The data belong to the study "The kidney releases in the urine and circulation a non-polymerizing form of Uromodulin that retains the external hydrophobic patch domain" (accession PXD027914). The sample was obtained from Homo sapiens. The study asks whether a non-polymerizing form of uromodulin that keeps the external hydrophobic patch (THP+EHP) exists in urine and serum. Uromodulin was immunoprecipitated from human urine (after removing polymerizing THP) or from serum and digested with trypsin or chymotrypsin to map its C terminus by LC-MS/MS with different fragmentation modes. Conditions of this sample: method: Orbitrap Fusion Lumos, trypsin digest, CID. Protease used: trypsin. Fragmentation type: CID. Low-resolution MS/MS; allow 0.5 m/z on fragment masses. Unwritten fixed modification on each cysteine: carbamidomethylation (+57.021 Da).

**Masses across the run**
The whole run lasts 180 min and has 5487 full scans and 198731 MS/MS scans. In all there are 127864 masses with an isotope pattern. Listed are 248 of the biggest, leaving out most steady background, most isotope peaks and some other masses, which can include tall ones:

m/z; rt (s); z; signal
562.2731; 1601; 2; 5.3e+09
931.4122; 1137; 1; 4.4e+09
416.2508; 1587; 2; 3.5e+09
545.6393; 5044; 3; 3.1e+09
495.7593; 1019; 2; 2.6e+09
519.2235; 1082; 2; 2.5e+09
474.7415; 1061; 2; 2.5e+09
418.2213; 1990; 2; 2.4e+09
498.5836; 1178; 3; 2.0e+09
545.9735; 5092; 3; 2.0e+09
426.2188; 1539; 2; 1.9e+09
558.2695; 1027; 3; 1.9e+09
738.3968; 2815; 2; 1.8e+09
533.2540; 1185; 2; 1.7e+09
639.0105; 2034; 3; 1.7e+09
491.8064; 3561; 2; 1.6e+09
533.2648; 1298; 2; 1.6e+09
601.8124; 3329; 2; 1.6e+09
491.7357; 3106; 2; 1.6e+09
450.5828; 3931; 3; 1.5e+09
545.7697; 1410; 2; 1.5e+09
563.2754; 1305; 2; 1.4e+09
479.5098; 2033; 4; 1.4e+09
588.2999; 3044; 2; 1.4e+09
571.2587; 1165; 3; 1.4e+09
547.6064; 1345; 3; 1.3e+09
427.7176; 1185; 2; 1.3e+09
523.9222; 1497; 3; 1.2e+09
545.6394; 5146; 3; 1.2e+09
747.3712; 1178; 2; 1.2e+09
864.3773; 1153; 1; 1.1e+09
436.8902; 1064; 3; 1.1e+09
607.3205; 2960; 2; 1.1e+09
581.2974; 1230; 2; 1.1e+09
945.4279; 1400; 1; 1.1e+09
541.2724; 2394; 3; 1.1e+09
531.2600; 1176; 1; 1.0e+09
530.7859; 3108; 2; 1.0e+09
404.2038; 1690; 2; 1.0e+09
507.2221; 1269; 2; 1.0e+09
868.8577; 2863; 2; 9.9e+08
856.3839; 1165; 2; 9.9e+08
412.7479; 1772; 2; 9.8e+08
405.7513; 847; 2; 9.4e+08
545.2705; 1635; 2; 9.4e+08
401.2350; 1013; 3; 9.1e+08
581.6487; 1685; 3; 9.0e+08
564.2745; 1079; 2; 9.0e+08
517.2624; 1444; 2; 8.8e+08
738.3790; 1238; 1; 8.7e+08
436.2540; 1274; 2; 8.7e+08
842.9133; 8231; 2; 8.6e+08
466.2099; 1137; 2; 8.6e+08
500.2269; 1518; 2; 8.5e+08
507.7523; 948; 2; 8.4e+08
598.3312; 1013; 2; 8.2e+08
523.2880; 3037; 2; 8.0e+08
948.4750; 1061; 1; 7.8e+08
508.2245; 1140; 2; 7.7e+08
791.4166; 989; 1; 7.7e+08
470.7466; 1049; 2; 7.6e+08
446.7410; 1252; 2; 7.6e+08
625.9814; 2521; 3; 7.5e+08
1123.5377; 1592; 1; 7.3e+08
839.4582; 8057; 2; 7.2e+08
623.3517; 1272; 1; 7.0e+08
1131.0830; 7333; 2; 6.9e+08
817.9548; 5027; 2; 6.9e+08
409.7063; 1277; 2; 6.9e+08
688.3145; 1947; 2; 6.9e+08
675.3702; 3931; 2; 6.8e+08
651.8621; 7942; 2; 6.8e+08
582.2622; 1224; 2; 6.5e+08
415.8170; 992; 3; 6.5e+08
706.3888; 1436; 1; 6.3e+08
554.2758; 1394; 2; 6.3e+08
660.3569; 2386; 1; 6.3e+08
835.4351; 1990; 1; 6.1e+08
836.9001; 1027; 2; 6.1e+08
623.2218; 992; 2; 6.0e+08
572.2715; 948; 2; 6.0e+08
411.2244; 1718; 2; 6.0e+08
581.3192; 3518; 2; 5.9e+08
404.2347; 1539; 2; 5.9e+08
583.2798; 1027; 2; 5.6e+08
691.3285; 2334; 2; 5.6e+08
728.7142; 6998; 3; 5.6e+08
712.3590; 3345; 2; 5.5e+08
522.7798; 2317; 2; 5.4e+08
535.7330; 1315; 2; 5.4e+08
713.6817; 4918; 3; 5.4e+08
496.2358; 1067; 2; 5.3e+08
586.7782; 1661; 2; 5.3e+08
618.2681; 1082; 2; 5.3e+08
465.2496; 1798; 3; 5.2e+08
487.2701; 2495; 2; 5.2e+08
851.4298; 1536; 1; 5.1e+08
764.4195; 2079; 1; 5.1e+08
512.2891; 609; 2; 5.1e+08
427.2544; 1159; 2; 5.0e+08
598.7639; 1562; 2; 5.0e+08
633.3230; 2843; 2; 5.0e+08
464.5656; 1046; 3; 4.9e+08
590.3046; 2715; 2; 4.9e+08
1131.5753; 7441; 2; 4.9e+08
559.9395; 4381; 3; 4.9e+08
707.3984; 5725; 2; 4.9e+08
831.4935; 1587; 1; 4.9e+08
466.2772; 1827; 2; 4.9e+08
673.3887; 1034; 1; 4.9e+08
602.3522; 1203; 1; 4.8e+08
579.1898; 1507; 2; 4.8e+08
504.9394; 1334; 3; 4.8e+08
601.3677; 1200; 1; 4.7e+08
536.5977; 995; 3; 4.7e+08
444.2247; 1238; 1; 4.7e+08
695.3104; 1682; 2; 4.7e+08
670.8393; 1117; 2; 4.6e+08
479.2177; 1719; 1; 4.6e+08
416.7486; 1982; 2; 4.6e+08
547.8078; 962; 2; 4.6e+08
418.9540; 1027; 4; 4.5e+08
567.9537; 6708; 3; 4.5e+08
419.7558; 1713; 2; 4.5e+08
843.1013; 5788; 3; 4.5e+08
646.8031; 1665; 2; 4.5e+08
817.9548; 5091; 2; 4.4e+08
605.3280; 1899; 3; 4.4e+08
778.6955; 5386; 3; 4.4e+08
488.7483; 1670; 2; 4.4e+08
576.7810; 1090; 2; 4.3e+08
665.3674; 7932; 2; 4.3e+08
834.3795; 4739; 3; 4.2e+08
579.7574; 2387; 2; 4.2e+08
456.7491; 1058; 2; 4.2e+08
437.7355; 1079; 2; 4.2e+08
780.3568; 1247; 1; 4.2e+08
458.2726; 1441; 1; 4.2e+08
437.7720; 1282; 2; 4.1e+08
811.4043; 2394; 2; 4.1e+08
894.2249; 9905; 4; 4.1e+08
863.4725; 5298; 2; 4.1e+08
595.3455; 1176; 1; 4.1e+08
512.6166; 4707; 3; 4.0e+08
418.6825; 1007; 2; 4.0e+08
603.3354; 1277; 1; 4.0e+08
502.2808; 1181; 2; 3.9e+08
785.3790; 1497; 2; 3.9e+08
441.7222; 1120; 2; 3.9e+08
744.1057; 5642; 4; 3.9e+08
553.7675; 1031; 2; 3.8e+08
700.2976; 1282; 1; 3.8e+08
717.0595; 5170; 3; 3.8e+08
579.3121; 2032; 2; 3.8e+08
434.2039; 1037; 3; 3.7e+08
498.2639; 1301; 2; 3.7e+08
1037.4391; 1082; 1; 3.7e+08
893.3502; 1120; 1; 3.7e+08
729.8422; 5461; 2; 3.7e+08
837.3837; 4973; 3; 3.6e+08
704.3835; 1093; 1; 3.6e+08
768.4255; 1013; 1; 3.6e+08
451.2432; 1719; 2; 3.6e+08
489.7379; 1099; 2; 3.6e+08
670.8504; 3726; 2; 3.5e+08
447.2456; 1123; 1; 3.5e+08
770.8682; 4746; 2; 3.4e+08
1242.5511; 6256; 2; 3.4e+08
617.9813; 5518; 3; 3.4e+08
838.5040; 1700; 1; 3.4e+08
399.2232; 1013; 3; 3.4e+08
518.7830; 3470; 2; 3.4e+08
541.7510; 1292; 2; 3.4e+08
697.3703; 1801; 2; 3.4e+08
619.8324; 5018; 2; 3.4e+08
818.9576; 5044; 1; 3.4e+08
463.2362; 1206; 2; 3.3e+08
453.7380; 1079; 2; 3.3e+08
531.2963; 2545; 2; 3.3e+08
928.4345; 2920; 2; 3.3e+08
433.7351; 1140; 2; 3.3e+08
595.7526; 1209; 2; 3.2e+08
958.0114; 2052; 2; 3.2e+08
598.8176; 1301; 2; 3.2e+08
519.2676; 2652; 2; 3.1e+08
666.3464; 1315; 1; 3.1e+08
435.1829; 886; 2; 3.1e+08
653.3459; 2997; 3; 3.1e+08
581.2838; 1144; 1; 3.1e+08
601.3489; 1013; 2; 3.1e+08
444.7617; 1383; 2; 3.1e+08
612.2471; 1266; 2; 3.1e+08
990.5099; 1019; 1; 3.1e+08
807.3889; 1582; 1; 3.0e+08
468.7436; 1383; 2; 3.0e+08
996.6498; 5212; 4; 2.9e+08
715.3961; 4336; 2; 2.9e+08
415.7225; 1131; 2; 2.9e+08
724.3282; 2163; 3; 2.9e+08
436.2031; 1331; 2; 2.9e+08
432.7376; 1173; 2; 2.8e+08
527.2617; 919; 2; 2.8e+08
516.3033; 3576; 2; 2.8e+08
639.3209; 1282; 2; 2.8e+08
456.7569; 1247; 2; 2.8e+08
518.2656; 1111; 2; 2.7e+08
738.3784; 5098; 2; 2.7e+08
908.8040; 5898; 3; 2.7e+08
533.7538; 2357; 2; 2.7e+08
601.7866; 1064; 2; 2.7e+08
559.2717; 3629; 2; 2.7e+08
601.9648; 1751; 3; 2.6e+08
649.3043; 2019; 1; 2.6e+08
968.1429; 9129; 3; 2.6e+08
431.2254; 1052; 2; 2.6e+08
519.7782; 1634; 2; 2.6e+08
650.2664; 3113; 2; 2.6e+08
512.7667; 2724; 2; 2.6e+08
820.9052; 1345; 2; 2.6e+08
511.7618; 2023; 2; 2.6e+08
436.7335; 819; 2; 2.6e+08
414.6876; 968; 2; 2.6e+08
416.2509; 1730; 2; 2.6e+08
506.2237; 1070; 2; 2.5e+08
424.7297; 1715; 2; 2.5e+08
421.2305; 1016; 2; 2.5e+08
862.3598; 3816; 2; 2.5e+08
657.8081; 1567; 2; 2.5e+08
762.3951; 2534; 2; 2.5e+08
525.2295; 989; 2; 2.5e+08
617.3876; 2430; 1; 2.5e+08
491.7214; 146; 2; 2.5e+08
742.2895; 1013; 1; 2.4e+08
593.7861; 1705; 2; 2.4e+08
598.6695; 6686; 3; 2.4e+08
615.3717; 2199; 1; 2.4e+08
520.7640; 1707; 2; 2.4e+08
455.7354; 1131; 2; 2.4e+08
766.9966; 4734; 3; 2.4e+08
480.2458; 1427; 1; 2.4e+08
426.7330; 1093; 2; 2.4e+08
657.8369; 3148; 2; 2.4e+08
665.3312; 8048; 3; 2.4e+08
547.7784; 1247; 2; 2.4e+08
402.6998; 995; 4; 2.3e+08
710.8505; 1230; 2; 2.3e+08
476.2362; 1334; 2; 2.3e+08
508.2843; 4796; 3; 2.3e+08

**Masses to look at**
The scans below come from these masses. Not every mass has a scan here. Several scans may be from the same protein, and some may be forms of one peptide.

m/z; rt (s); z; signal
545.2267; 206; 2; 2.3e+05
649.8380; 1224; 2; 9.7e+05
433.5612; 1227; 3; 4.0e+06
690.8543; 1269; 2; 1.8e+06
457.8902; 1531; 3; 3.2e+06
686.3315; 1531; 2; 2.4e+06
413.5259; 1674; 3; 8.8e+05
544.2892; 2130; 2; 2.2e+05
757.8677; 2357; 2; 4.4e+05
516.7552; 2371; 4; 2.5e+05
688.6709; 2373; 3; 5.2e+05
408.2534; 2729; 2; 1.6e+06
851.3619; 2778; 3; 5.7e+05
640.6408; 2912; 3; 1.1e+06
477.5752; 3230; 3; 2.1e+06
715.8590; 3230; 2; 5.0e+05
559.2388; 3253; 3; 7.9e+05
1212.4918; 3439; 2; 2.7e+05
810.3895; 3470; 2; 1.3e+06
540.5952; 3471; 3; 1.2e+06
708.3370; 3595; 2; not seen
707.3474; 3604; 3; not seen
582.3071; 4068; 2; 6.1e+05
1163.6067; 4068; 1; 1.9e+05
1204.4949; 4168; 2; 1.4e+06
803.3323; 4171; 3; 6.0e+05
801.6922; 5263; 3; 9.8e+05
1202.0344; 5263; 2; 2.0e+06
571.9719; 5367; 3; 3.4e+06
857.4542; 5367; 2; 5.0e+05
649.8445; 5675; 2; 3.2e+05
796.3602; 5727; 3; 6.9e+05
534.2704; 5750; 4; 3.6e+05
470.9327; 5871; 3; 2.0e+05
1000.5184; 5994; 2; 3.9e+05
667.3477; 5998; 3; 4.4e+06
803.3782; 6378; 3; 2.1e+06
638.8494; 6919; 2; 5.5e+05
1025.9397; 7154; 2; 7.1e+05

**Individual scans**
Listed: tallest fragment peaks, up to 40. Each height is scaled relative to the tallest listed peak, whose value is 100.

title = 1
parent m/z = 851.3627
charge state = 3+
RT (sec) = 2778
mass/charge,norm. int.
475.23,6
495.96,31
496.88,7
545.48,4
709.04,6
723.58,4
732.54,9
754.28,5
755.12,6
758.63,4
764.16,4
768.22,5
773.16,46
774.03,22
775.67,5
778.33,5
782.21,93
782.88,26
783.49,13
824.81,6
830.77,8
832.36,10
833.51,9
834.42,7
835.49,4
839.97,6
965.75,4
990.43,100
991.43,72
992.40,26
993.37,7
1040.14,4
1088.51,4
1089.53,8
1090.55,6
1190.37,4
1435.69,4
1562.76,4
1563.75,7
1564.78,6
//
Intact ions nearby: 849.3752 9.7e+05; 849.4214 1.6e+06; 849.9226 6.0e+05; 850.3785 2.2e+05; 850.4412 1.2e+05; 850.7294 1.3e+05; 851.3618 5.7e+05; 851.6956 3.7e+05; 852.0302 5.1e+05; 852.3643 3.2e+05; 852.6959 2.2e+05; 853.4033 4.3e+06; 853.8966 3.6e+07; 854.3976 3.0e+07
Match: KVSCPIM[Oxidation]PCSN[Deamidated]ATVPDGECCPR
Chance of being right: 65%
Also possible: something unlisted (confidence 35%)
Source protein: Thrombospondin-1 (THBS1, P07996), if the peptide is right
Assignments:
ion	m/z
b4	475.23
y8++	495.96
b13++ or y13++	732.54
b14-H2O++	773.16
y6	778.33
b14++	782.21
b7	832.36
y8	990.43
y8 13C	991.43
y9 or b9	1089.53
b14	1562.76

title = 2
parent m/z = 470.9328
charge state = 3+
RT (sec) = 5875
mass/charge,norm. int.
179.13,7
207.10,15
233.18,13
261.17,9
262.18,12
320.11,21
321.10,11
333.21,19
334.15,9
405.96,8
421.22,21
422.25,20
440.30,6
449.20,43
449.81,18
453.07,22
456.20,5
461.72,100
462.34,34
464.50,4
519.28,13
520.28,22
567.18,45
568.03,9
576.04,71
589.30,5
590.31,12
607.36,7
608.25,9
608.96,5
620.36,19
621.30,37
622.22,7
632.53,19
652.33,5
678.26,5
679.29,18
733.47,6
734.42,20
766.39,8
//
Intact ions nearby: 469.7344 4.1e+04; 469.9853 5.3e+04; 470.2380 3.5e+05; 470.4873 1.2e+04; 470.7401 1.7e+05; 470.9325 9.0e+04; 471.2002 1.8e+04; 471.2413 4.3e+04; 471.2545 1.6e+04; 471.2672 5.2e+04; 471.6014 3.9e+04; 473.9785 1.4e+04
Match: FLQQLEVFMKK
Chance of being right: 30%
Also possible: something unlisted (confidence 70%)
Source protein: Betaine--homocysteine S-methyltransferase 1 (BHMT, Q93088), if the peptide is right
Assignments:
ion	m/z
a2	233.18
b2	261.17
y9++	576.04
y10++	632.53
y5	652.33

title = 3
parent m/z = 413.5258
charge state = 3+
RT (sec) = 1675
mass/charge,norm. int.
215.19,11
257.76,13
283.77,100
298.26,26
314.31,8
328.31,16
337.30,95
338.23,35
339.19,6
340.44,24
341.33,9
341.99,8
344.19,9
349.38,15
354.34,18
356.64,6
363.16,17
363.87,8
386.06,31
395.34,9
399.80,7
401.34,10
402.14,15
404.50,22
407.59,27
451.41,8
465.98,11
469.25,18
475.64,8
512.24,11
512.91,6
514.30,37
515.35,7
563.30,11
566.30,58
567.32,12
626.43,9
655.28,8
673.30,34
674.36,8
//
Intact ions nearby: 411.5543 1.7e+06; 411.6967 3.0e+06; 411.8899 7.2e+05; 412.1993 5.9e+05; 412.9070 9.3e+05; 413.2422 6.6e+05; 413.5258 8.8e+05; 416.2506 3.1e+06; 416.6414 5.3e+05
Match: LGHYSDPMYR
Chance of being right: 99%
Source protein: Thrombospondin-1 (THBS1, P07996)
Assignments:
ion	m/z
y4++	283.77
b6-H2O++	328.31
b6++	337.30
b7++	386.06
prec-H2O+++	407.59
y3	469.25
y9++	563.30
y4	566.30
y4 13C	567.32
b6	673.30
b6 13C	674.36

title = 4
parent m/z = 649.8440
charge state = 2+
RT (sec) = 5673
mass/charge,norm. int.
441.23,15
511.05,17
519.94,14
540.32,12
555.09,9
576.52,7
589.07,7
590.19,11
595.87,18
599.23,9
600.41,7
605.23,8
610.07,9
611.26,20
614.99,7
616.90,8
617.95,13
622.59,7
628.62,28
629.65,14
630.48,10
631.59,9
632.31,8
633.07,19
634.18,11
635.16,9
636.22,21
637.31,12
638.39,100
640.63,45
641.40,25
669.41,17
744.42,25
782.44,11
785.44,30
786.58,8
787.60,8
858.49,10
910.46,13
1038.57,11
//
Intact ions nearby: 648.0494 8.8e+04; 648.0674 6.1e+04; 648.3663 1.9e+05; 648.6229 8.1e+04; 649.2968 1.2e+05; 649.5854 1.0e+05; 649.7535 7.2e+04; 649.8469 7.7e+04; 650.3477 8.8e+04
Match: FLQQLEVFM[Oxidation]K
Chance of being right: 99%
Source protein: Betaine--homocysteine S-methyltransferase 1 (BHMT, Q93088)
Assignments:
ion	m/z
y3	441.23
y8++	519.94
y4	540.32
y9++	576.52
prec-H2O++	640.63
y5	669.41
y6	782.44
b7	858.49
y7	910.46
y8	1038.57

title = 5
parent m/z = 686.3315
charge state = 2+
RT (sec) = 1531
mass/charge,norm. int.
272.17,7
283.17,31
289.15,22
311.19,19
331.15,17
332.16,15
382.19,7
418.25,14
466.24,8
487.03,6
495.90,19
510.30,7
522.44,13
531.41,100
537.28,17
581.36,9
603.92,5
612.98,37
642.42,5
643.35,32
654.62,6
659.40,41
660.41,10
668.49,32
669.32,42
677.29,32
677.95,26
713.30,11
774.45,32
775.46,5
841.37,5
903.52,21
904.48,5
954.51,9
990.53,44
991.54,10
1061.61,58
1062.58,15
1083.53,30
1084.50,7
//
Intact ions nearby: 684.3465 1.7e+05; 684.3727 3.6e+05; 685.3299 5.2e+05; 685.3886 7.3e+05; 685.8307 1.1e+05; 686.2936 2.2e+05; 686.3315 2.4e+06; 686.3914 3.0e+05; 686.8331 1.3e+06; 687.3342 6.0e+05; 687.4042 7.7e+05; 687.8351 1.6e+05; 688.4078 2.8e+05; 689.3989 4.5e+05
Match: FYASEDKLENR
Chance of being right: 99%
Source protein: Betaine--homocysteine S-methyltransferase 1 (BHMT, Q93088)
Assignments:
ion	m/z
y2-NH3	272.17
a2	283.17
y2	289.15
b2	311.19
b3	382.19
y3	418.25
y8++	495.90
y9-H2O++	522.44
y4	531.41
y10-H2O++	603.92
y10++	612.98
y5-NH3	642.42
y5	659.40
y5 13C	660.41
prec-H2O++	677.29
b6	713.30
y6	774.45
y6 13C	775.46
b7	841.37
y7	903.52
y7 13C	904.48
b8	954.51
y8	990.53
y8 13C	991.54
y9	1061.61
y9 13C	1062.58
b9	1083.53
b9 13C	1084.50

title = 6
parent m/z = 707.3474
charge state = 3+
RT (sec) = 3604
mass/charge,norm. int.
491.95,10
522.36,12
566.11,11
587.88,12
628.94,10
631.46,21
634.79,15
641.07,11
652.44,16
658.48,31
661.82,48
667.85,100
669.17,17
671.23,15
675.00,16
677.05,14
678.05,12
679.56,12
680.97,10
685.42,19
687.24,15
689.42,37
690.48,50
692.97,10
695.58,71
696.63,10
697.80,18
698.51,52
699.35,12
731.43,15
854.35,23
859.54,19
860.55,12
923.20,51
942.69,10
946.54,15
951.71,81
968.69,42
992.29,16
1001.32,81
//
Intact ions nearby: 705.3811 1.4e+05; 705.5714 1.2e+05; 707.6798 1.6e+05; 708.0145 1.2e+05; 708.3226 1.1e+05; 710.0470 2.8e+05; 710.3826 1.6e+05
Match: IASGRPYNPSMSKPDGWGVT
Chance of being right: 90%
Source protein: Betaine--homocysteine S-methyltransferase 1 (BHMT, Q93088)
Assignments:
ion	m/z
b10++	522.36
b11++	587.88
y12++ or b12++	631.46
b19+++	667.85
b13++	695.58
y7	731.43
y8 or b8	859.54
b17++	923.20
b18-H2O++	942.69
y9	946.54
b18++	951.71
y18++	968.69
b19-H2O++	992.29
b19++	1001.32

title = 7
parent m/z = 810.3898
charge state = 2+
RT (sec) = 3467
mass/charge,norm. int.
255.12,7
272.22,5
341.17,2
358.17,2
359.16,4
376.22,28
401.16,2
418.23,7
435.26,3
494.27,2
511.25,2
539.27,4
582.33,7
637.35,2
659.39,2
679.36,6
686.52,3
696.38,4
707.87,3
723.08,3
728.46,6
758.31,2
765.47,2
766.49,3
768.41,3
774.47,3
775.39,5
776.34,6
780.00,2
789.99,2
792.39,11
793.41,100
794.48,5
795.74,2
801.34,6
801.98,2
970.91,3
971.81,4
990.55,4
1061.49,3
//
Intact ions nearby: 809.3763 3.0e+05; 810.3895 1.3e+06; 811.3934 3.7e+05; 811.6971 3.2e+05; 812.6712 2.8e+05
Against scan 5, this peptide measures about 248.12 Da heavier. Shared peaks include scan 5's y3, y5, y6 and y8.
Match: FTFYASEDKLENR
Chance of being right: 85%
Also possible: something unlisted (confidence 15%)
Source protein: Betaine--homocysteine S-methyltransferase 1 (BHMT, Q93088)
Assignments:
ion	m/z
y2-NH3	272.22
y3-NH3	401.16
y3	418.23
y5	659.39
y11++	686.52
y6	774.47
y8	990.55

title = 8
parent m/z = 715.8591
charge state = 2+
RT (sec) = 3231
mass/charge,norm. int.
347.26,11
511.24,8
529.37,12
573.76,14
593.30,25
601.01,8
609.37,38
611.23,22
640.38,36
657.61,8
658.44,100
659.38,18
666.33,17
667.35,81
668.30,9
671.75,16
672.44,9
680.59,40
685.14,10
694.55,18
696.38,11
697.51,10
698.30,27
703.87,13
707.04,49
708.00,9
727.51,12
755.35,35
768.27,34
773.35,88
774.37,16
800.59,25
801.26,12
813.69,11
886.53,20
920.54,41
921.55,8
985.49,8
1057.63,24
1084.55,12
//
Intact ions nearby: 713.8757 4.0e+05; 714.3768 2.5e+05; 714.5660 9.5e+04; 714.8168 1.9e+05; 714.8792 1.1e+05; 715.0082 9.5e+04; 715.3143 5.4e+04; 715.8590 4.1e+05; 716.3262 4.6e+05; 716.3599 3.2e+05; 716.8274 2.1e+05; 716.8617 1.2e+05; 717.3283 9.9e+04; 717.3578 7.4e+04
Match: VNCHFDPTISLK
Chance of being right: 99%
Source protein: Betaine--homocysteine S-methyltransferase 1 (BHMT, Q93088)
Assignments:
ion	m/z
y3	347.26
b4	511.24
y9++	529.37
y10++	609.37
b5-H2O	640.38
y6	658.44
y6 13C	659.38
y11++	666.33
prec-H2O++	707.04
b6-H2O	755.35
b6 or y7	773.35
y8	920.54
y8 13C	921.55
y9	1057.63
b9	1084.55

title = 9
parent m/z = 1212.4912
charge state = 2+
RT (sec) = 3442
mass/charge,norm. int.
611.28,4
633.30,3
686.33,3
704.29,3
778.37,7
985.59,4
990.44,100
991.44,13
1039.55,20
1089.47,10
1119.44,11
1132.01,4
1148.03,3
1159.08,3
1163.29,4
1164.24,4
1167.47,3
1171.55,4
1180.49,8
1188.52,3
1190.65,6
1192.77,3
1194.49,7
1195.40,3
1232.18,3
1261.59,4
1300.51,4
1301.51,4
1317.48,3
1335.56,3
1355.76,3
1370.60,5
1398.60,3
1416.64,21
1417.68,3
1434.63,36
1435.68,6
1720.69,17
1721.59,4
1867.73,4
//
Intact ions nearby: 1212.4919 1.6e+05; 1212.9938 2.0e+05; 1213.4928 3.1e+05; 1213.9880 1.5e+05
Match: VSCPIM[Oxidation]PCSN[Deamidated]ATVPDGECCPR
Chance of being right: 85%
Also possible: something unlisted (confidence 15%)
Source protein: Thrombospondin-1 (THBS1, P07996)
Assignments:
ion	m/z
b6-H2O	686.33
y6	778.37
y8	990.44
y8 13C	991.44
y18++	1039.55
y9	1089.47
y19++	1119.44
y10	1190.65
y11	1261.59
b12-H2O	1317.48
b12	1335.56
b13-H2O	1416.64
b13	1434.63
b13 13C	1435.68
y15	1720.69
y15 13C	1721.59
y16	1867.73

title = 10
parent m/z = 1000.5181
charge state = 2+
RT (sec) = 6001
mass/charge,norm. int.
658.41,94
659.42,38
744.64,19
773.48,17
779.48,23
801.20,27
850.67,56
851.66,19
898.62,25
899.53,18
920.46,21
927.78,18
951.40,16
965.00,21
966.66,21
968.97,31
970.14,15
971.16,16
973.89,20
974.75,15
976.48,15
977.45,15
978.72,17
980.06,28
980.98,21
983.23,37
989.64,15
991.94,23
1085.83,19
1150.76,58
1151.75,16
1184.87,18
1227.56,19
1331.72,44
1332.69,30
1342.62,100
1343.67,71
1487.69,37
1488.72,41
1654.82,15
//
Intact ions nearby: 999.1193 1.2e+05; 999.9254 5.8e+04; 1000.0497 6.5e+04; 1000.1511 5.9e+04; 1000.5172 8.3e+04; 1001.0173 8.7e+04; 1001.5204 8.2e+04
Match: AGASIIGVNCHFDPTISLK
Chance of being right: 90%
Source protein: Betaine--homocysteine S-methyltransferase 1 (BHMT, Q93088)
Assignments:
ion	m/z
y6	658.41
y6 13C	659.42
y13++	744.64
y7	773.48
y14++	801.20
y8	920.46
y18++	965.00
b12	1227.56
y11	1331.72
y11 13C	1332.69
b13	1342.62
b13 13C	1343.67
y13	1487.69
y13 13C	1488.72

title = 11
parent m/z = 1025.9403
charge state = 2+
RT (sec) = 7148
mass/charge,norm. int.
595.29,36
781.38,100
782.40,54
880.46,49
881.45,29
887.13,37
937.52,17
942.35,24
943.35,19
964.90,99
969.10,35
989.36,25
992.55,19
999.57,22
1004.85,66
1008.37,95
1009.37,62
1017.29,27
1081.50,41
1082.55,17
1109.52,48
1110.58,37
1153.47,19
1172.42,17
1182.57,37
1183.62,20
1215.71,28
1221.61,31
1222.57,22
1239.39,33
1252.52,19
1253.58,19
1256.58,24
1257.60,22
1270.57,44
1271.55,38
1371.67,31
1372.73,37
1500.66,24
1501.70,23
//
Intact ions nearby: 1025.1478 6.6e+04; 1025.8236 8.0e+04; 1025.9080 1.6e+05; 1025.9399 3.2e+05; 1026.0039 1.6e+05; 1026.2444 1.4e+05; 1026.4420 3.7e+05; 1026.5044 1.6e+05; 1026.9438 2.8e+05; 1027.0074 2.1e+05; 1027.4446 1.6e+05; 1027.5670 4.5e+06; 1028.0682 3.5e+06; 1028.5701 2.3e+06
Match: DYGSQEDFTQVWN[Deamidated]TTMK
Chance of being right: 90%
Source protein: Tetraspanin-1 (TSPAN1, O60635)
Assignments:
ion	m/z
y5	595.29
y6	781.38
y6 13C	782.40
y7	880.46
y7 13C	881.45
y15++	887.13
b8	942.35
y8	1008.37
y8 13C	1009.37
prec-H2O++	1017.29
y9	1109.52
y9 13C	1110.58
b10-H2O	1153.47
b11-H2O	1252.52
b11-H2O 13C	1253.58
y10	1256.58
y10 13C	1257.60
b11	1270.57
b11 13C	1271.55
y11	1371.67
y12	1500.66
y12 13C	1501.70

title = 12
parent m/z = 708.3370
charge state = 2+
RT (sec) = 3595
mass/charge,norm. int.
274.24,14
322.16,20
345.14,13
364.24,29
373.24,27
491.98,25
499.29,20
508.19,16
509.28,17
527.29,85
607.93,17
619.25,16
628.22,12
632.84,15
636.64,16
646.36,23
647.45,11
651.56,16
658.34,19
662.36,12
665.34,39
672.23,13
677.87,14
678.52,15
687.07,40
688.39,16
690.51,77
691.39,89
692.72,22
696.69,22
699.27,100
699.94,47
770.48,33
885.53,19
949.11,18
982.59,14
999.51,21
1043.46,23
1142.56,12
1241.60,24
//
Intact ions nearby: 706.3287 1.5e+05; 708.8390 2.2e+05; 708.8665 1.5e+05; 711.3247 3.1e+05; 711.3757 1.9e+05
Match: [Carbamyl]-GTSQNDPNWVVR
Chance of being right: 85%
Also possible: something unlisted (confidence 15%)
Source protein: Thrombospondin-1 (THBS1, P07996)
Assignments:
ion	m/z
y2	274.24
y3	373.24
y10++	607.93
b6-H2O	628.22
b6	646.36
b6 13C	647.45
y11++	658.34
prec-H2O++	699.27
y6	770.48
y7	885.53
y8-NH3	982.59
y8	999.51
b9	1043.46
b10	1142.56
b11	1241.60

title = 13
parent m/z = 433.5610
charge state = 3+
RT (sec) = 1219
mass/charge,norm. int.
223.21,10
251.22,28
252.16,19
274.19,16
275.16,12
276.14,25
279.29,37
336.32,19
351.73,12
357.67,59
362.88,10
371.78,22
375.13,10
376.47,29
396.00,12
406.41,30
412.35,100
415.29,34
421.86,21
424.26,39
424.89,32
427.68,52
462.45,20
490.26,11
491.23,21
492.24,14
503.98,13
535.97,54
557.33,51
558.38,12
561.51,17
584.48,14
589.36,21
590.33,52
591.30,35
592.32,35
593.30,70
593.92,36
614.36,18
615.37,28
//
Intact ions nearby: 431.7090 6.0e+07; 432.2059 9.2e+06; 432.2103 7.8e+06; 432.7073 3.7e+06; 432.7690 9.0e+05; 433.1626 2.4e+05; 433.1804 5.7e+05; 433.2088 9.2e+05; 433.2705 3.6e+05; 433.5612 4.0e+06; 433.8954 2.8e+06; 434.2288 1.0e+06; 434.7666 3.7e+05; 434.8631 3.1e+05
Match: LDM[Oxidation]HTKPWVR
Chance of being right: 99%
Source protein: Betaine--homocysteine S-methyltransferase 1 (BHMT, Q93088)
Assignments:
ion	m/z
y2	274.19
y8+++	357.67
b6++	371.78
prec-H2O+++	427.68
y7++	462.45
y8++	535.97
y4	557.33
y4 13C	558.38
y9++	593.30
b5	614.36

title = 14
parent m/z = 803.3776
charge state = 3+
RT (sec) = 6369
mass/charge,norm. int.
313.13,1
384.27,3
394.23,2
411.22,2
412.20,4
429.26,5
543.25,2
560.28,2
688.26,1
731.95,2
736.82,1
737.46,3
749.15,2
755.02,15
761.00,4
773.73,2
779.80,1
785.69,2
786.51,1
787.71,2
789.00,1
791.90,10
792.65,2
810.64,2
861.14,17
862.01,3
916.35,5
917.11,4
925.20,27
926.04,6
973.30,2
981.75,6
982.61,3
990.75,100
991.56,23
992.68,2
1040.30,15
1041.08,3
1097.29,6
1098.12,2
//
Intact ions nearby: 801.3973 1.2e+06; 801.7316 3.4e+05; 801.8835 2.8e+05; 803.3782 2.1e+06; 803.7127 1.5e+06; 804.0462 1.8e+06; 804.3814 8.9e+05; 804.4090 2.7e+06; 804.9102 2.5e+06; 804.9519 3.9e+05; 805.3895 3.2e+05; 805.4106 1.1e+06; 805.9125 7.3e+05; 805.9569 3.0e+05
Match: AGSNVMQTFTFYASEDKLENR
Chance of being right: 90%
Source protein: Betaine--homocysteine S-methyltransferase 1 (BHMT, Q93088)
Assignments:
ion	m/z
b5-NH3	412.20
b5	429.26
b6-NH3	543.25
y19-H2O+++ or y19-NH3+++	755.02
y19+++	761.00
y13++	810.64
y14++	861.14
y15++	925.20
y16++	990.75
y17++	1040.30
y18++	1097.29

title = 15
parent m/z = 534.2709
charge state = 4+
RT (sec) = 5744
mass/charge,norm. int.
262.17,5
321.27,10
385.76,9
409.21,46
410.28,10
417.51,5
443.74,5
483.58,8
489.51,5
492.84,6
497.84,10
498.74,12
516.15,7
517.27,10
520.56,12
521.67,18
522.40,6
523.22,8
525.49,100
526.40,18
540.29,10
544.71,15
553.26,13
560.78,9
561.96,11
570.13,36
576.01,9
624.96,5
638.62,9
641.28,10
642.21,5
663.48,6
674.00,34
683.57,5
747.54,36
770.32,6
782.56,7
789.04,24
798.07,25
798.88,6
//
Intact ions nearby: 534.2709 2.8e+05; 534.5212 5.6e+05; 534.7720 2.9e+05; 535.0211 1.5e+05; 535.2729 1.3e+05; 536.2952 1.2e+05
Match: GAGHMVPTDKPLAAFTMFSR
Chance of being right: 99%
Source protein: Lysosomal protective protein (CTSA, P10619)
Assignments:
ion	m/z
y2	262.17
y5++	321.27
y3	409.21
y3 13C	410.28
b10++	497.84
b15+++	498.74
y4-NH3	523.22
y4	540.29
b6	553.26
y10-H2O++	561.96
b13++	638.62
y5	641.28
y5 13C	642.21
b14++	674.00
b15++	747.54
y6-H2O	770.32
y14-H2O++	782.56
b16-H2O++	789.04
b16++	798.07

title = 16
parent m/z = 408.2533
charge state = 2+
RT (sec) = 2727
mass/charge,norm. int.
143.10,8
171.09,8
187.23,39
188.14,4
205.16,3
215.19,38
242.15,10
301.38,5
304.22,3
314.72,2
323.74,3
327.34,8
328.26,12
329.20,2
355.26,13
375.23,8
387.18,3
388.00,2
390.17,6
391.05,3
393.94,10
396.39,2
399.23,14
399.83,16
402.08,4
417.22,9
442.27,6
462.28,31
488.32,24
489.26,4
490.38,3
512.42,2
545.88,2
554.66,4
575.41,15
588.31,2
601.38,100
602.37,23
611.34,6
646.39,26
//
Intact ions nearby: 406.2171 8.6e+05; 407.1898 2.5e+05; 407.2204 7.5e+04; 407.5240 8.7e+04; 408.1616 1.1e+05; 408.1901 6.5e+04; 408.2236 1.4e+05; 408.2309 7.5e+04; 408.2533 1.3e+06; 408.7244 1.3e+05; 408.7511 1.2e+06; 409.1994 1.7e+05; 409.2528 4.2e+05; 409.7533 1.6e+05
Match: TLLALER
Chance of being right: 90%
Source protein: Thrombospondin-1 (THBS1, P07996)
Assignments:
ion	m/z
a2	187.23
b2	215.19
y5++	301.38
y2	304.22
b3	328.26
y3	417.22
y4	488.32
y4 13C	489.26
b5	512.42
y5	601.38
y5 13C	602.37

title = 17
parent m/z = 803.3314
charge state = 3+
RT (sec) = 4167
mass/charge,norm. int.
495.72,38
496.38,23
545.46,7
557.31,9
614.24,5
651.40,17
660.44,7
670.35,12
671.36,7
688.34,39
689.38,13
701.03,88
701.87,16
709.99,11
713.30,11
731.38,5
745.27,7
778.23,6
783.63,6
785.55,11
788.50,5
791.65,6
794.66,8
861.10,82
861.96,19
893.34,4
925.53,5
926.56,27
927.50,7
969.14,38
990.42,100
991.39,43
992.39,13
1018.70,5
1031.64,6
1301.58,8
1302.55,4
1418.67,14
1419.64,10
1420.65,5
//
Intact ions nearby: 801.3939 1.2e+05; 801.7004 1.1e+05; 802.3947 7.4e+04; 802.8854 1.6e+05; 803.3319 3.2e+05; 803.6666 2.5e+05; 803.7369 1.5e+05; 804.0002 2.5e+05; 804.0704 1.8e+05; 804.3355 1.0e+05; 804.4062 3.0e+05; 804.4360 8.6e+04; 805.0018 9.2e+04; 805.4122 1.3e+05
Compared with scan 9, the neutral mass is about 16.00 Da lighter. Shared peaks include scan 9's y6 and y8. Shifted by that mass, divided by the ion's charge: scan 9's b13 to 1418.67, y18++ to 1031.64.
Match: VSCPIMPCSN[Deamidated]ATVPDGECCPR
Chance of being right: 85%
Also possible: something unlisted (confidence 15%)
Source protein: Thrombospondin-1 (THBS1, P07996)
Assignments:
ion	m/z
y8++	495.72
y9++	545.46
b5	557.31
b12-H2O++	651.40
b6-H2O	670.35
b6-H2O 13C	671.36
b6	688.34
b6 13C	689.38
b13-H2O++	701.03
b13++	709.99
y6	778.23
b7	785.55
y15++	861.10
y7	893.34
y16++	926.56
y8	990.42
y8 13C	991.39
y18++	1031.64
b12-H2O	1301.58
b13	1418.67
b13 13C	1419.64

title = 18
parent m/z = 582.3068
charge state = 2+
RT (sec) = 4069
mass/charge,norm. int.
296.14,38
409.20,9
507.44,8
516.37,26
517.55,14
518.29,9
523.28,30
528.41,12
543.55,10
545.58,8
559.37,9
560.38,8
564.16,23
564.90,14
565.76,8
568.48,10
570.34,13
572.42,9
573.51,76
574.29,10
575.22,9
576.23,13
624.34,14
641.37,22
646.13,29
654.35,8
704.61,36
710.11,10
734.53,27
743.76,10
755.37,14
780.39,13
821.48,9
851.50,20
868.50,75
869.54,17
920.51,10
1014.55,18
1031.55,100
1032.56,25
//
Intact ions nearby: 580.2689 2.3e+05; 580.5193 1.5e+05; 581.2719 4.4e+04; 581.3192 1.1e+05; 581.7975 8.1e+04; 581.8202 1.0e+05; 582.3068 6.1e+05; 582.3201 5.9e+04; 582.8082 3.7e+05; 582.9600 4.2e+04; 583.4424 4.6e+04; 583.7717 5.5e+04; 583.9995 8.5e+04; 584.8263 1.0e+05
Match: IVGNSGLNIYN
Chance of being right: 99%
Source protein: Lysosomal protective protein (CTSA, P10619)
Assignments:
ion	m/z
y2	296.14
y3	409.20
y4	523.28
b6	528.41
prec-H2O++	573.51
b7-NH3	624.34
b7	641.37
b8	755.37
y7	780.39
b9-NH3	851.50
b9	868.50
b9 13C	869.54
b10-NH3	1014.55
b10	1031.55

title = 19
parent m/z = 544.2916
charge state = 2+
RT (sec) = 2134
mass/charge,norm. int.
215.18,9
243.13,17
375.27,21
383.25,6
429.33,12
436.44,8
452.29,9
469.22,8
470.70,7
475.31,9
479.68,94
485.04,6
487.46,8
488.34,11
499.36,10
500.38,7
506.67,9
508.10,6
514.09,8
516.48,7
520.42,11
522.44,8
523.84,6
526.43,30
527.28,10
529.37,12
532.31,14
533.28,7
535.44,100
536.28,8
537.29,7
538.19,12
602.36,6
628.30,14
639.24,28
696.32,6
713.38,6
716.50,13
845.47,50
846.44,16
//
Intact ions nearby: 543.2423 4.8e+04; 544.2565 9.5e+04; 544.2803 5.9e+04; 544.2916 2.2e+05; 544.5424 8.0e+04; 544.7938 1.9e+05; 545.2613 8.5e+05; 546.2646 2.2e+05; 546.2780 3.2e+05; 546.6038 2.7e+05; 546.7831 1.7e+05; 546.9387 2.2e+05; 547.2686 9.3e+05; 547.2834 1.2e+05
Match: LEENNLSLR
Chance of being right: 99%
Source protein: Protein POF1B (POF1B, Q8WVV4)
Assignments:
ion	m/z
a2	215.18
b2	243.13
y3	375.27
b4-NH3	469.22
y4	488.34
prec-H2O++	535.44
y5	602.36
b6-NH3	696.32
b6	713.38
y6	716.50
y7	845.47
y7 13C	846.44

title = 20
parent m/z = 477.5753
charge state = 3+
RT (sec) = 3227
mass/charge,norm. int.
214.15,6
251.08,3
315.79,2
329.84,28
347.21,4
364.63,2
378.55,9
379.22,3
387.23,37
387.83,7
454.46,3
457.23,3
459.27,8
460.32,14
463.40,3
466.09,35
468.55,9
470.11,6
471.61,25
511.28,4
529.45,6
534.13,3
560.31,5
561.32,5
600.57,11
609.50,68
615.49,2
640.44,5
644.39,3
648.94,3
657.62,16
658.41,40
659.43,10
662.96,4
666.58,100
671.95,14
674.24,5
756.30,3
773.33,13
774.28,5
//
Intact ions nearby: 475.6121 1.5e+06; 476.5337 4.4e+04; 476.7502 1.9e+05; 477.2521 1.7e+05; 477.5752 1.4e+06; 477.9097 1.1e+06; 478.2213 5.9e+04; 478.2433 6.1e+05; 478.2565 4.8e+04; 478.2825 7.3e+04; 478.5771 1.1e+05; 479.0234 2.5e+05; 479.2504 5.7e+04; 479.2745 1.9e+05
The same neutral mass as scan 8, at another charge and at about the same time. The peaks in common include scan 8's b4, y3, y6, y9++, y10++ and y11++.
Match: VNCHFDPTISLK
Chance of being right: 99%
Source protein: Betaine--homocysteine S-methyltransferase 1 (BHMT, Q93088)
Assignments:
ion	m/z
b2	214.15
y6++ or b5++	329.84
y3	347.21
y7++ or b6++	387.23
y4	460.32
prec-H2O+++	471.61
b4	511.28
y9++	529.45
y10++	609.50
y6	658.41
y6 13C	659.43
y11++	666.58
b6	773.33
b6 13C	774.28

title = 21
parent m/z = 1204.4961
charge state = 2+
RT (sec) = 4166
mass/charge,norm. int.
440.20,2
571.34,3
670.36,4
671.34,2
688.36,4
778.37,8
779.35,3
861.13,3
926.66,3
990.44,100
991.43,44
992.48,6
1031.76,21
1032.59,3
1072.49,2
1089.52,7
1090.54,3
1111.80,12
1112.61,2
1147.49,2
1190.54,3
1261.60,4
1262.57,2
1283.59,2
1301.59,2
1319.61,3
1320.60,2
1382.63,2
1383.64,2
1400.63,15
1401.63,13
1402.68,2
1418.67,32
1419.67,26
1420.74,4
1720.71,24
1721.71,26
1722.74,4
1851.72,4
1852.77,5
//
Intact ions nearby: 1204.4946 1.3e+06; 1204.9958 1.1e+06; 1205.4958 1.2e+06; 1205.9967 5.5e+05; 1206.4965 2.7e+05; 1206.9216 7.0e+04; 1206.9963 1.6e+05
The same neutral mass as scan 17, at another charge and at about the same time. Recurring here: that scan's b6, b13, y6, y8, y15++, y16++ and y18++.
Match: VSCPIMPCSN[Deamidated]ATVPDGECCPR
Chance of being right: 98%
Source protein: Thrombospondin-1 (THBS1, P07996)
Assignments:
ion	m/z
b6-H2O	670.36
b6	688.36
y6	778.37
y6 13C	779.35
y15++	861.13
y16++	926.66
y8	990.44
y8 13C	991.43
y18++	1031.76
y9-NH3	1072.49
y9	1089.52
y9 13C	1090.54
y19++	1111.80
b10	1147.49
y11	1261.60
y11 13C	1262.57
b12-H2O	1301.59
b12	1319.61
b12 13C	1320.60
b13-H2O	1400.63
b13	1418.67
b13 13C	1419.67
y15	1720.71
y15 13C	1721.71
y16	1851.72
y16 13C	1852.77

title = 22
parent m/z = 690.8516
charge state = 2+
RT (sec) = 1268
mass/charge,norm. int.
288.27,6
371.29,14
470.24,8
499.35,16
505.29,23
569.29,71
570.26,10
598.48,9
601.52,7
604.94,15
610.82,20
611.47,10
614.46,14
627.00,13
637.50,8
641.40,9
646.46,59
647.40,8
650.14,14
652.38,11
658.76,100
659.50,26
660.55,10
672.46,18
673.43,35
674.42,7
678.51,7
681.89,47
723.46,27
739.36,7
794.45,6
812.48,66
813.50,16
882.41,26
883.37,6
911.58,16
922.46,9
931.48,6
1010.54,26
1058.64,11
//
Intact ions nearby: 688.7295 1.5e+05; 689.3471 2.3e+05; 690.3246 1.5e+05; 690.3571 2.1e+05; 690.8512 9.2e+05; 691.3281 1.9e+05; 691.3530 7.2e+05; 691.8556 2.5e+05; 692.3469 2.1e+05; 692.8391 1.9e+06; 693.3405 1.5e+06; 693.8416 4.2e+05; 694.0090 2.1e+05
Match: GAGHM[Oxidation]VPTDKPLAA
Chance of being right: 99%
Source protein: Lysosomal protective protein (CTSA, P10619)
Assignments:
ion	m/z
y4	371.29
b5	470.24
y5	499.35
b6	569.29
b6 13C	570.26
y11++	598.48
b12++	610.82
y6	614.46
y12++	627.00
b13++	646.46
prec-H2O++	681.89
a8	739.36
y8-H2O	794.45
y8	812.48
y8 13C	813.50
b9	882.41
b9 13C	883.37
y9	911.58
b10	1010.54
y10	1058.64

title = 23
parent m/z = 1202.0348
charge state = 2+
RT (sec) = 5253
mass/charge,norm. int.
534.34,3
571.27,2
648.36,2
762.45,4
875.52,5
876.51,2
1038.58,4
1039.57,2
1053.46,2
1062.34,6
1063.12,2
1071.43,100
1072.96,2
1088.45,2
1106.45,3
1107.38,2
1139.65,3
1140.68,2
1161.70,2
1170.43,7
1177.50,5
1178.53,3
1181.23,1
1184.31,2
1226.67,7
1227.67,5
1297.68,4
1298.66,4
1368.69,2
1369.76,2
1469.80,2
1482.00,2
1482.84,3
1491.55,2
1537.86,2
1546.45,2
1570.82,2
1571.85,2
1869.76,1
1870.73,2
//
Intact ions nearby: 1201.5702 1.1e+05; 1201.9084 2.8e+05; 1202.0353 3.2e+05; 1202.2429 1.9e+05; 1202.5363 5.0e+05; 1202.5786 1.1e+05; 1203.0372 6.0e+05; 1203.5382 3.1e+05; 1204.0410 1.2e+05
Match: M[Oxidation]DPPCTN[Deamidated]TTAASTYLNNPYVR
Chance of being right: 90%
Source protein: Lysosomal protective protein (CTSA, P10619)
Assignments:
ion	m/z
y4	534.34
y5	648.36
y6	762.45
y7	875.52
y7 13C	876.51
y8	1038.58
y8 13C	1039.57
y19++	1071.43
b10-H2O	1088.45
b10	1106.45
b10 13C	1107.38
y9	1139.65
y9 13C	1140.68
b11	1177.50
b11 13C	1178.53
y10	1226.67
y10 13C	1227.67
y11	1297.68
y11 13C	1298.66
y12	1368.69
y13	1469.80
y14	1570.82
b17	1869.76
b17 13C	1870.73

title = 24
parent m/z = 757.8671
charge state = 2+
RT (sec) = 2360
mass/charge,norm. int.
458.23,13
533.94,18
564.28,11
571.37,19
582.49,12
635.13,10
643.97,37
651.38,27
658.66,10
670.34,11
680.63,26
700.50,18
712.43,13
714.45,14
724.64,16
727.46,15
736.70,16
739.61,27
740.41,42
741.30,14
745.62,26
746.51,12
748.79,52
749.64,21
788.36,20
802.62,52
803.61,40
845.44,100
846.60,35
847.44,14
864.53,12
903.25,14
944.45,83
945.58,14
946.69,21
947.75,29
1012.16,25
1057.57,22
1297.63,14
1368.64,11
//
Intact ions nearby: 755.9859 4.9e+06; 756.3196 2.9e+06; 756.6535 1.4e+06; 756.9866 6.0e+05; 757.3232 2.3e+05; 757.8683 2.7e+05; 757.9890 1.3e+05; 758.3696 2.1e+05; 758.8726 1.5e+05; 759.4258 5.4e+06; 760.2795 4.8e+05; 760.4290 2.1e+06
Match: N[Deamidated]ITQIVGHSGCEAK
Chance of being right: 95%
Source protein: Neuroblastoma suppressor of tumorigenicity 1 (NBL1, P41271)
Assignments:
ion	m/z
b4	458.23
y5	564.28
b5	571.37
y12++	643.97
y6	651.38
b6	670.34
y13++	700.50
b7	727.46
prec-H2O++	748.79
y7	788.36
y8	845.44
y8 13C	846.60
b8	864.53
y9	944.45
y9 13C	945.58
y10	1057.57
b12	1297.63
b13	1368.64

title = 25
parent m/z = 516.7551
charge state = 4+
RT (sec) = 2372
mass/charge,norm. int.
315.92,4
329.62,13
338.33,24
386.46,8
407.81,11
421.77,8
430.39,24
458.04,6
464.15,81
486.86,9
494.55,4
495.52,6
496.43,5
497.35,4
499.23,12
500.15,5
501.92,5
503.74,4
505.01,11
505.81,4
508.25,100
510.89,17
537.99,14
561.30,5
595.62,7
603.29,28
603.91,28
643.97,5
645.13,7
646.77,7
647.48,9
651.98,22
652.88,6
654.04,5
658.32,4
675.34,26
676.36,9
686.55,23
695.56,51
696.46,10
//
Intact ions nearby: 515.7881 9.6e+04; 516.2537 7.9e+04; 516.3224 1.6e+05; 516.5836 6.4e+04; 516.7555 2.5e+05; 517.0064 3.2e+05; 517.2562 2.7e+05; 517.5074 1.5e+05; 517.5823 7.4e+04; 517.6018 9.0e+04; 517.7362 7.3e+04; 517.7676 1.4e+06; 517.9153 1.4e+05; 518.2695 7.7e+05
Match: SGRPYNPSMSKPDGWGVTK
Chance of being right: 99%
Source protein: Betaine--homocysteine S-methyltransferase 1 (BHMT, Q93088)
Assignments:
ion	m/z
b6++	338.33
b8++ or y8++	430.39
y13+++	464.15
y10++	537.99
b5	561.30
b11++ or y11++	603.29
y12++	646.77
y6	647.48
b12++	651.98
b6-NH3	658.32
b6	675.34
b6 13C	676.36
y13++	695.56

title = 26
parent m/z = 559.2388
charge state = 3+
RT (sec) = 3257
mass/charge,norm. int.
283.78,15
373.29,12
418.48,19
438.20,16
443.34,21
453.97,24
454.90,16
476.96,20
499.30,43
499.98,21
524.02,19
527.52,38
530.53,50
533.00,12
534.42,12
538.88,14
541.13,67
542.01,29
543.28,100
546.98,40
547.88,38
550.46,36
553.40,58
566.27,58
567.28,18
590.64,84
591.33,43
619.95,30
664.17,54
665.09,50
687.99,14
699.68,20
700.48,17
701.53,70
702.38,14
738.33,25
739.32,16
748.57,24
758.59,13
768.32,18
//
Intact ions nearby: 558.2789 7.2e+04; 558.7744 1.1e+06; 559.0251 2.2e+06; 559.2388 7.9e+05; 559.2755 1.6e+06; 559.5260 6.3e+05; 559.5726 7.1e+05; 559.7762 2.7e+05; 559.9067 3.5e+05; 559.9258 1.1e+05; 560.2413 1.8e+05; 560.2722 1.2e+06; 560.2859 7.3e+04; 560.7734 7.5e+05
Match: CNYLGHYSDPMYR
Chance of being right: 99%
Source protein: Thrombospondin-1 (THBS1, P07996)
Assignments:
ion	m/z
y4++	283.78
b6++	373.29
b3	438.20
prec-H2O+++	553.40
y4	566.27
y4 13C	567.28
y10++	619.95
y11++	701.53
y12++	758.59
y6	768.32

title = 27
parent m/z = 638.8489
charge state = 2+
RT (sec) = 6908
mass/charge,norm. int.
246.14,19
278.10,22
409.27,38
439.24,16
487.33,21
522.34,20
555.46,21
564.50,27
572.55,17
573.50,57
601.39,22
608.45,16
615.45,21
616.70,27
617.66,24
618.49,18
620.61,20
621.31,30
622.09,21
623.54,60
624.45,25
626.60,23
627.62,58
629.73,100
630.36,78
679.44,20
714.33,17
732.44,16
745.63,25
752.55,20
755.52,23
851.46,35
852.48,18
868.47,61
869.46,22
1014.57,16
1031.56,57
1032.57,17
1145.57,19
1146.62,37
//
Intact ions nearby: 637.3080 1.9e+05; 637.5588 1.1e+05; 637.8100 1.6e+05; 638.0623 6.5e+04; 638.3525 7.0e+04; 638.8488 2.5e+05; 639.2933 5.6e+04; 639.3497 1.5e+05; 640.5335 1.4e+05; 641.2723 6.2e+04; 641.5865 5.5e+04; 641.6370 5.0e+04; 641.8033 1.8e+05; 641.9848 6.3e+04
Compared with scan 18, the neutral mass is about 113.08 Da heavier. Recurring here: that scan's b8, b9 and b10. Moved by the same mass: that scan's y2 to 409.27 (y3 here), y3 to 522.34 (y4 here).
Match: IVGNSGLNIYNL
Chance of being right: 90%
Source protein: Lysosomal protective protein (CTSA, P10619)
Assignments:
ion	m/z
y2	246.14
y3	409.27
y4	522.34
prec-H2O++	629.73
y6-NH3	732.44
b8	755.52
b9-NH3	851.46
b9-NH3 13C	852.48
b9	868.47
b9 13C	869.46
b10-NH3	1014.57
b10	1031.56
b10 13C	1032.57
b11	1145.57

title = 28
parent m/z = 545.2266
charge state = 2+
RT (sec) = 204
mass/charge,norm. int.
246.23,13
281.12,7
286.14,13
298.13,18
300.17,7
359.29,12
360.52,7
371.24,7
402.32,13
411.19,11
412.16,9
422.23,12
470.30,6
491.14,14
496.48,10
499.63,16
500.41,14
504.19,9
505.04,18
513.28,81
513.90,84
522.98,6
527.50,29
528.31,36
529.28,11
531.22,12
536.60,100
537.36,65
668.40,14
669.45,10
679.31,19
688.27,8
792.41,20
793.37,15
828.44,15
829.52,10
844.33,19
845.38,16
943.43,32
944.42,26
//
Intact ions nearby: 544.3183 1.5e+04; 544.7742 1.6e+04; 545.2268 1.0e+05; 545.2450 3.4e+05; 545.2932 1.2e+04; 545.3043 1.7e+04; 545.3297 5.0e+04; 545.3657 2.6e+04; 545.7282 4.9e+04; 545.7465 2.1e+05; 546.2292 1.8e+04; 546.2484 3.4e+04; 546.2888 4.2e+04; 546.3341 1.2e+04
Match: CHIQECDK
Chance of being right: 98%
Source protein: Thrombospondin-1 (THBS1, P07996)
Assignments:
ion	m/z
b2-NH3	281.12
b2	298.13
b3	411.19
y3	422.23
prec-H2O++	536.60
b5	668.40
y5	679.31
y6	792.41
b6	828.44
b6 13C	829.52
b7	943.43

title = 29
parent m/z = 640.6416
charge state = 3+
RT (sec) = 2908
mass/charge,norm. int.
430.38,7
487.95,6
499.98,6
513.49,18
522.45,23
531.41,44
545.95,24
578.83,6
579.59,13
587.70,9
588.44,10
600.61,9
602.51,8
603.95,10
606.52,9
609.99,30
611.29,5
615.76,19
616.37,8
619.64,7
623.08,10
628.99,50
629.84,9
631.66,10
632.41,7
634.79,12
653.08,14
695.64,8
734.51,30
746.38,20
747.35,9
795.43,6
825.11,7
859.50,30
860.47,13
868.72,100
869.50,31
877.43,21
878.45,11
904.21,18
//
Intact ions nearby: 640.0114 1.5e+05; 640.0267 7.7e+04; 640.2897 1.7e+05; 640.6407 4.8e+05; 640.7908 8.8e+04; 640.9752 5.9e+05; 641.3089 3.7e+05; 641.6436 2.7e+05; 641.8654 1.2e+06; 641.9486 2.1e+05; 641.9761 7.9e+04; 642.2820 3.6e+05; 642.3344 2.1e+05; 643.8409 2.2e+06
Compared with scan 6, the neutral mass is about 200.12 Da lighter. The peaks in common include scan 6's b13++. Moved by the same mass, divided by the ion's charge: that scan's y9 to 746.38 (y7 here), y18++ to 868.72 (y16++ here).
Match: IASGRPYNPSMSKPDGWG
Chance of being right: 99%
Source protein: Betaine--homocysteine S-methyltransferase 1 (BHMT, Q93088)
Assignments:
ion	m/z
b10++ or y10-H2O++	522.45
y10++ or y5	531.41
b11-H2O++	578.83
b12++	631.66
prec-H2O+++	634.79
b13++	695.64
y7	746.38
y7 13C	747.35
y15++	825.11
b8	859.50
b8 13C	860.47
y16++	868.72
y8	877.43
y8 13C	878.45
y17++	904.21

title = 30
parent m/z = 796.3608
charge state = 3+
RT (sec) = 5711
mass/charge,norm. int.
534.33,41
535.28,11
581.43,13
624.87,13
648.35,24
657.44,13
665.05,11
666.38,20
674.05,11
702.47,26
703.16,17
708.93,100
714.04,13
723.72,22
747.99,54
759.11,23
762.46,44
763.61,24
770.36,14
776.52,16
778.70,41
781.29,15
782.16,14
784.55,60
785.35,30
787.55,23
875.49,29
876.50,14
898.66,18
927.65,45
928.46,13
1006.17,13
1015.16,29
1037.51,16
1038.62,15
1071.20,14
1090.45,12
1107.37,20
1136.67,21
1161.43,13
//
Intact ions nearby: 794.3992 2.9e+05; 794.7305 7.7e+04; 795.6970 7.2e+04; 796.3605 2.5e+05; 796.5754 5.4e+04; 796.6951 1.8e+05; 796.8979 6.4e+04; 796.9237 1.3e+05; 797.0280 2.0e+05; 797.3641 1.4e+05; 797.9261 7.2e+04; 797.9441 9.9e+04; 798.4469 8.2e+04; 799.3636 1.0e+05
Relative to scan 23, the neutral mass is about 15.99 Da lighter. Shared peaks include scan 23's y4, y5, y6, y7, y8 and y19++. Moved by the same mass: that scan's b10 to 1090.45, b11 to 1161.43.
Match: MDPPCTN[Deamidated]TTAASTYLNNPYVR
Chance of being right: 75%
Also possible: something unlisted (confidence 25%)
Source protein: Lysosomal protective protein (CTSA, P10619), if the peptide is right
Assignments:
ion	m/z
y4	534.33
y4 13C	535.28
b11++	581.43
b12++	624.87
y5	648.35
b13-H2O++	666.38
b14-H2O++	747.99
y6	762.46
y6 13C	763.61
y7	875.49
y7 13C	876.50
b17++	927.65
y8	1038.62
y19++	1071.20
b10	1090.45
b20++	1107.37
b11	1161.43

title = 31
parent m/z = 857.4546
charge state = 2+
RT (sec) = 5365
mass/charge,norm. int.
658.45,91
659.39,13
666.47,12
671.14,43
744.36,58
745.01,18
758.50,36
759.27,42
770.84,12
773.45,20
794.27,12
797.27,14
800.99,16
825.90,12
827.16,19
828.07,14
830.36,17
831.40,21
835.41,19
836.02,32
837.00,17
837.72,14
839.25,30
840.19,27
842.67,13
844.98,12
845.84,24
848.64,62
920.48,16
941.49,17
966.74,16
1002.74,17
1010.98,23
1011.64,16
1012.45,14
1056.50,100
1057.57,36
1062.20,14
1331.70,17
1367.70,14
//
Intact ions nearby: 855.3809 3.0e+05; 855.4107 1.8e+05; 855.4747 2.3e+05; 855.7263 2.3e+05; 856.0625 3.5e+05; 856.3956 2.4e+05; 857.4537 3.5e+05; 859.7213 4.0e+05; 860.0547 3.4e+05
Compared with scan 20, this peptide measures about 283.19 Da heavier. Shared peaks include scan 20's y6 and y11++. Shifted by that mass: scan 20's b4 to 794.27 (b7 here), b6 to 1056.50 (b9 here).
Match: IIGVNCHFDPTISLK
Chance of being right: 99%
Source protein: Betaine--homocysteine S-methyltransferase 1 (BHMT, Q93088)
Assignments:
ion	m/z
y6	658.45
y6 13C	659.39
y11++	666.47
y13++	744.36
y7	773.45
b7	794.27
y14++	800.99
prec-H2O++	848.64
y8	920.48
b8	941.49
b9	1056.50
y9	1057.57
y11	1331.70
b12	1367.70

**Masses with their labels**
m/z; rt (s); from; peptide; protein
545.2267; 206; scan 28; CHIQECDK; THBS1
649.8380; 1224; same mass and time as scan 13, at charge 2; LDM[Oxidation]HTKPWVR; BHMT
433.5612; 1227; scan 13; LDM[Oxidation]HTKPWVR; BHMT
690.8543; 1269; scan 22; GAGHM[Oxidation]VPTDKPLAA; CTSA
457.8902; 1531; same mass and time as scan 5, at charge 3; FYASEDKLENR; BHMT
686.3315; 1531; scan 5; FYASEDKLENR; BHMT
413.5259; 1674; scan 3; LGHYSDPMYR; THBS1
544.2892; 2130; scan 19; LEENNLSLR; POF1B
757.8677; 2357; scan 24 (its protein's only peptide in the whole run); N[Deamidated]ITQIVGHSGCEAK; NBL1 (rests on one peptide)
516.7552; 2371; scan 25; SGRPYNPSMSKPDGWGVTK; BHMT
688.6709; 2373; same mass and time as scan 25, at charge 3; SGRPYNPSMSKPDGWGVTK; BHMT
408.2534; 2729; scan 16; TLLALER; THBS1
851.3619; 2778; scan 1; KVSCPIM[Oxidation]PCSN[Deamidated]ATVPDGECCPR (uncertain); THBS1, if the peptide is right
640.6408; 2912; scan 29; IASGRPYNPSMSKPDGWG; BHMT
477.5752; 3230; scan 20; VNCHFDPTISLK; BHMT
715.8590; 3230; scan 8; VNCHFDPTISLK; BHMT
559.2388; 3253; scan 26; CNYLGHYSDPMYR; THBS1
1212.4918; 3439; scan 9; VSCPIM[Oxidation]PCSN[Deamidated]ATVPDGECCPR; THBS1
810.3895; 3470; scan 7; FTFYASEDKLENR; BHMT
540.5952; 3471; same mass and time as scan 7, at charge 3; FTFYASEDKLENR; BHMT
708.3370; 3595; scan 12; [Carbamyl]-GTSQNDPNWVVR; THBS1
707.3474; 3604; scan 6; IASGRPYNPSMSKPDGWGVT; BHMT
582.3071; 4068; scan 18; IVGNSGLNIYN; CTSA
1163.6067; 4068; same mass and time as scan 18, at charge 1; IVGNSGLNIYN; CTSA
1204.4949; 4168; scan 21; VSCPIMPCSN[Deamidated]ATVPDGECCPR; THBS1
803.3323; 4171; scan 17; VSCPIMPCSN[Deamidated]ATVPDGECCPR; THBS1
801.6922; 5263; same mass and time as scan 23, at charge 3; M[Oxidation]DPPCTN[Deamidated]TTAASTYLNNPYVR; CTSA
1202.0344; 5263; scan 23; M[Oxidation]DPPCTN[Deamidated]TTAASTYLNNPYVR; CTSA
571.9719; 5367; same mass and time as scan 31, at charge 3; IIGVNCHFDPTISLK; BHMT
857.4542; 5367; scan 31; IIGVNCHFDPTISLK; BHMT
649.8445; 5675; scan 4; FLQQLEVFM[Oxidation]K; BHMT
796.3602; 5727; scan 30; MDPPCTN[Deamidated]TTAASTYLNNPYVR (uncertain); CTSA, if the peptide is right
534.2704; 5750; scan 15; GAGHMVPTDKPLAAFTMFSR; CTSA
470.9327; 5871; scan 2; FLQQLEVFMKK (only a guess); BHMT, if the peptide is right
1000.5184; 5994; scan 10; AGASIIGVNCHFDPTISLK; BHMT
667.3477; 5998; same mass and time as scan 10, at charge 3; AGASIIGVNCHFDPTISLK; BHMT
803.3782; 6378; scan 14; AGSNVMQTFTFYASEDKLENR; BHMT
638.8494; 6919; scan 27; IVGNSGLNIYNL; CTSA
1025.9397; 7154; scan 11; DYGSQEDFTQVWN[Deamidated]TTMK; TSPAN1

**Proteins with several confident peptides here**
- Scans 3, 9, 12, 16, 17, 21, 26 and 28: 6 peptides of Thrombospondin-1 (THBS1, P07996). These scans cover residues 103-109, 351-371, 423-430, 663-675 and 969-980 of its 1170 residues. Scan 1 may belong here too.
- Scans 4, 5, 6, 7, 8, 10, 13, 14, 20, 25, 29 and 31: 11 peptides of Betaine--homocysteine S-methyltransferase 1 (BHMT, Q93088). These scans cover residues 66-86, 141-150, 208-226, 335-344 and 357-377 of its 406 residues. Scan 2 may belong here too.
- Scans 15, 18, 22, 23 and 27: 5 peptides of Lysosomal protective protein (CTSA, P10619). These scans cover residues 266-277, 327-347 and 454-473 of its 480 residues. Scan 30 may belong here too.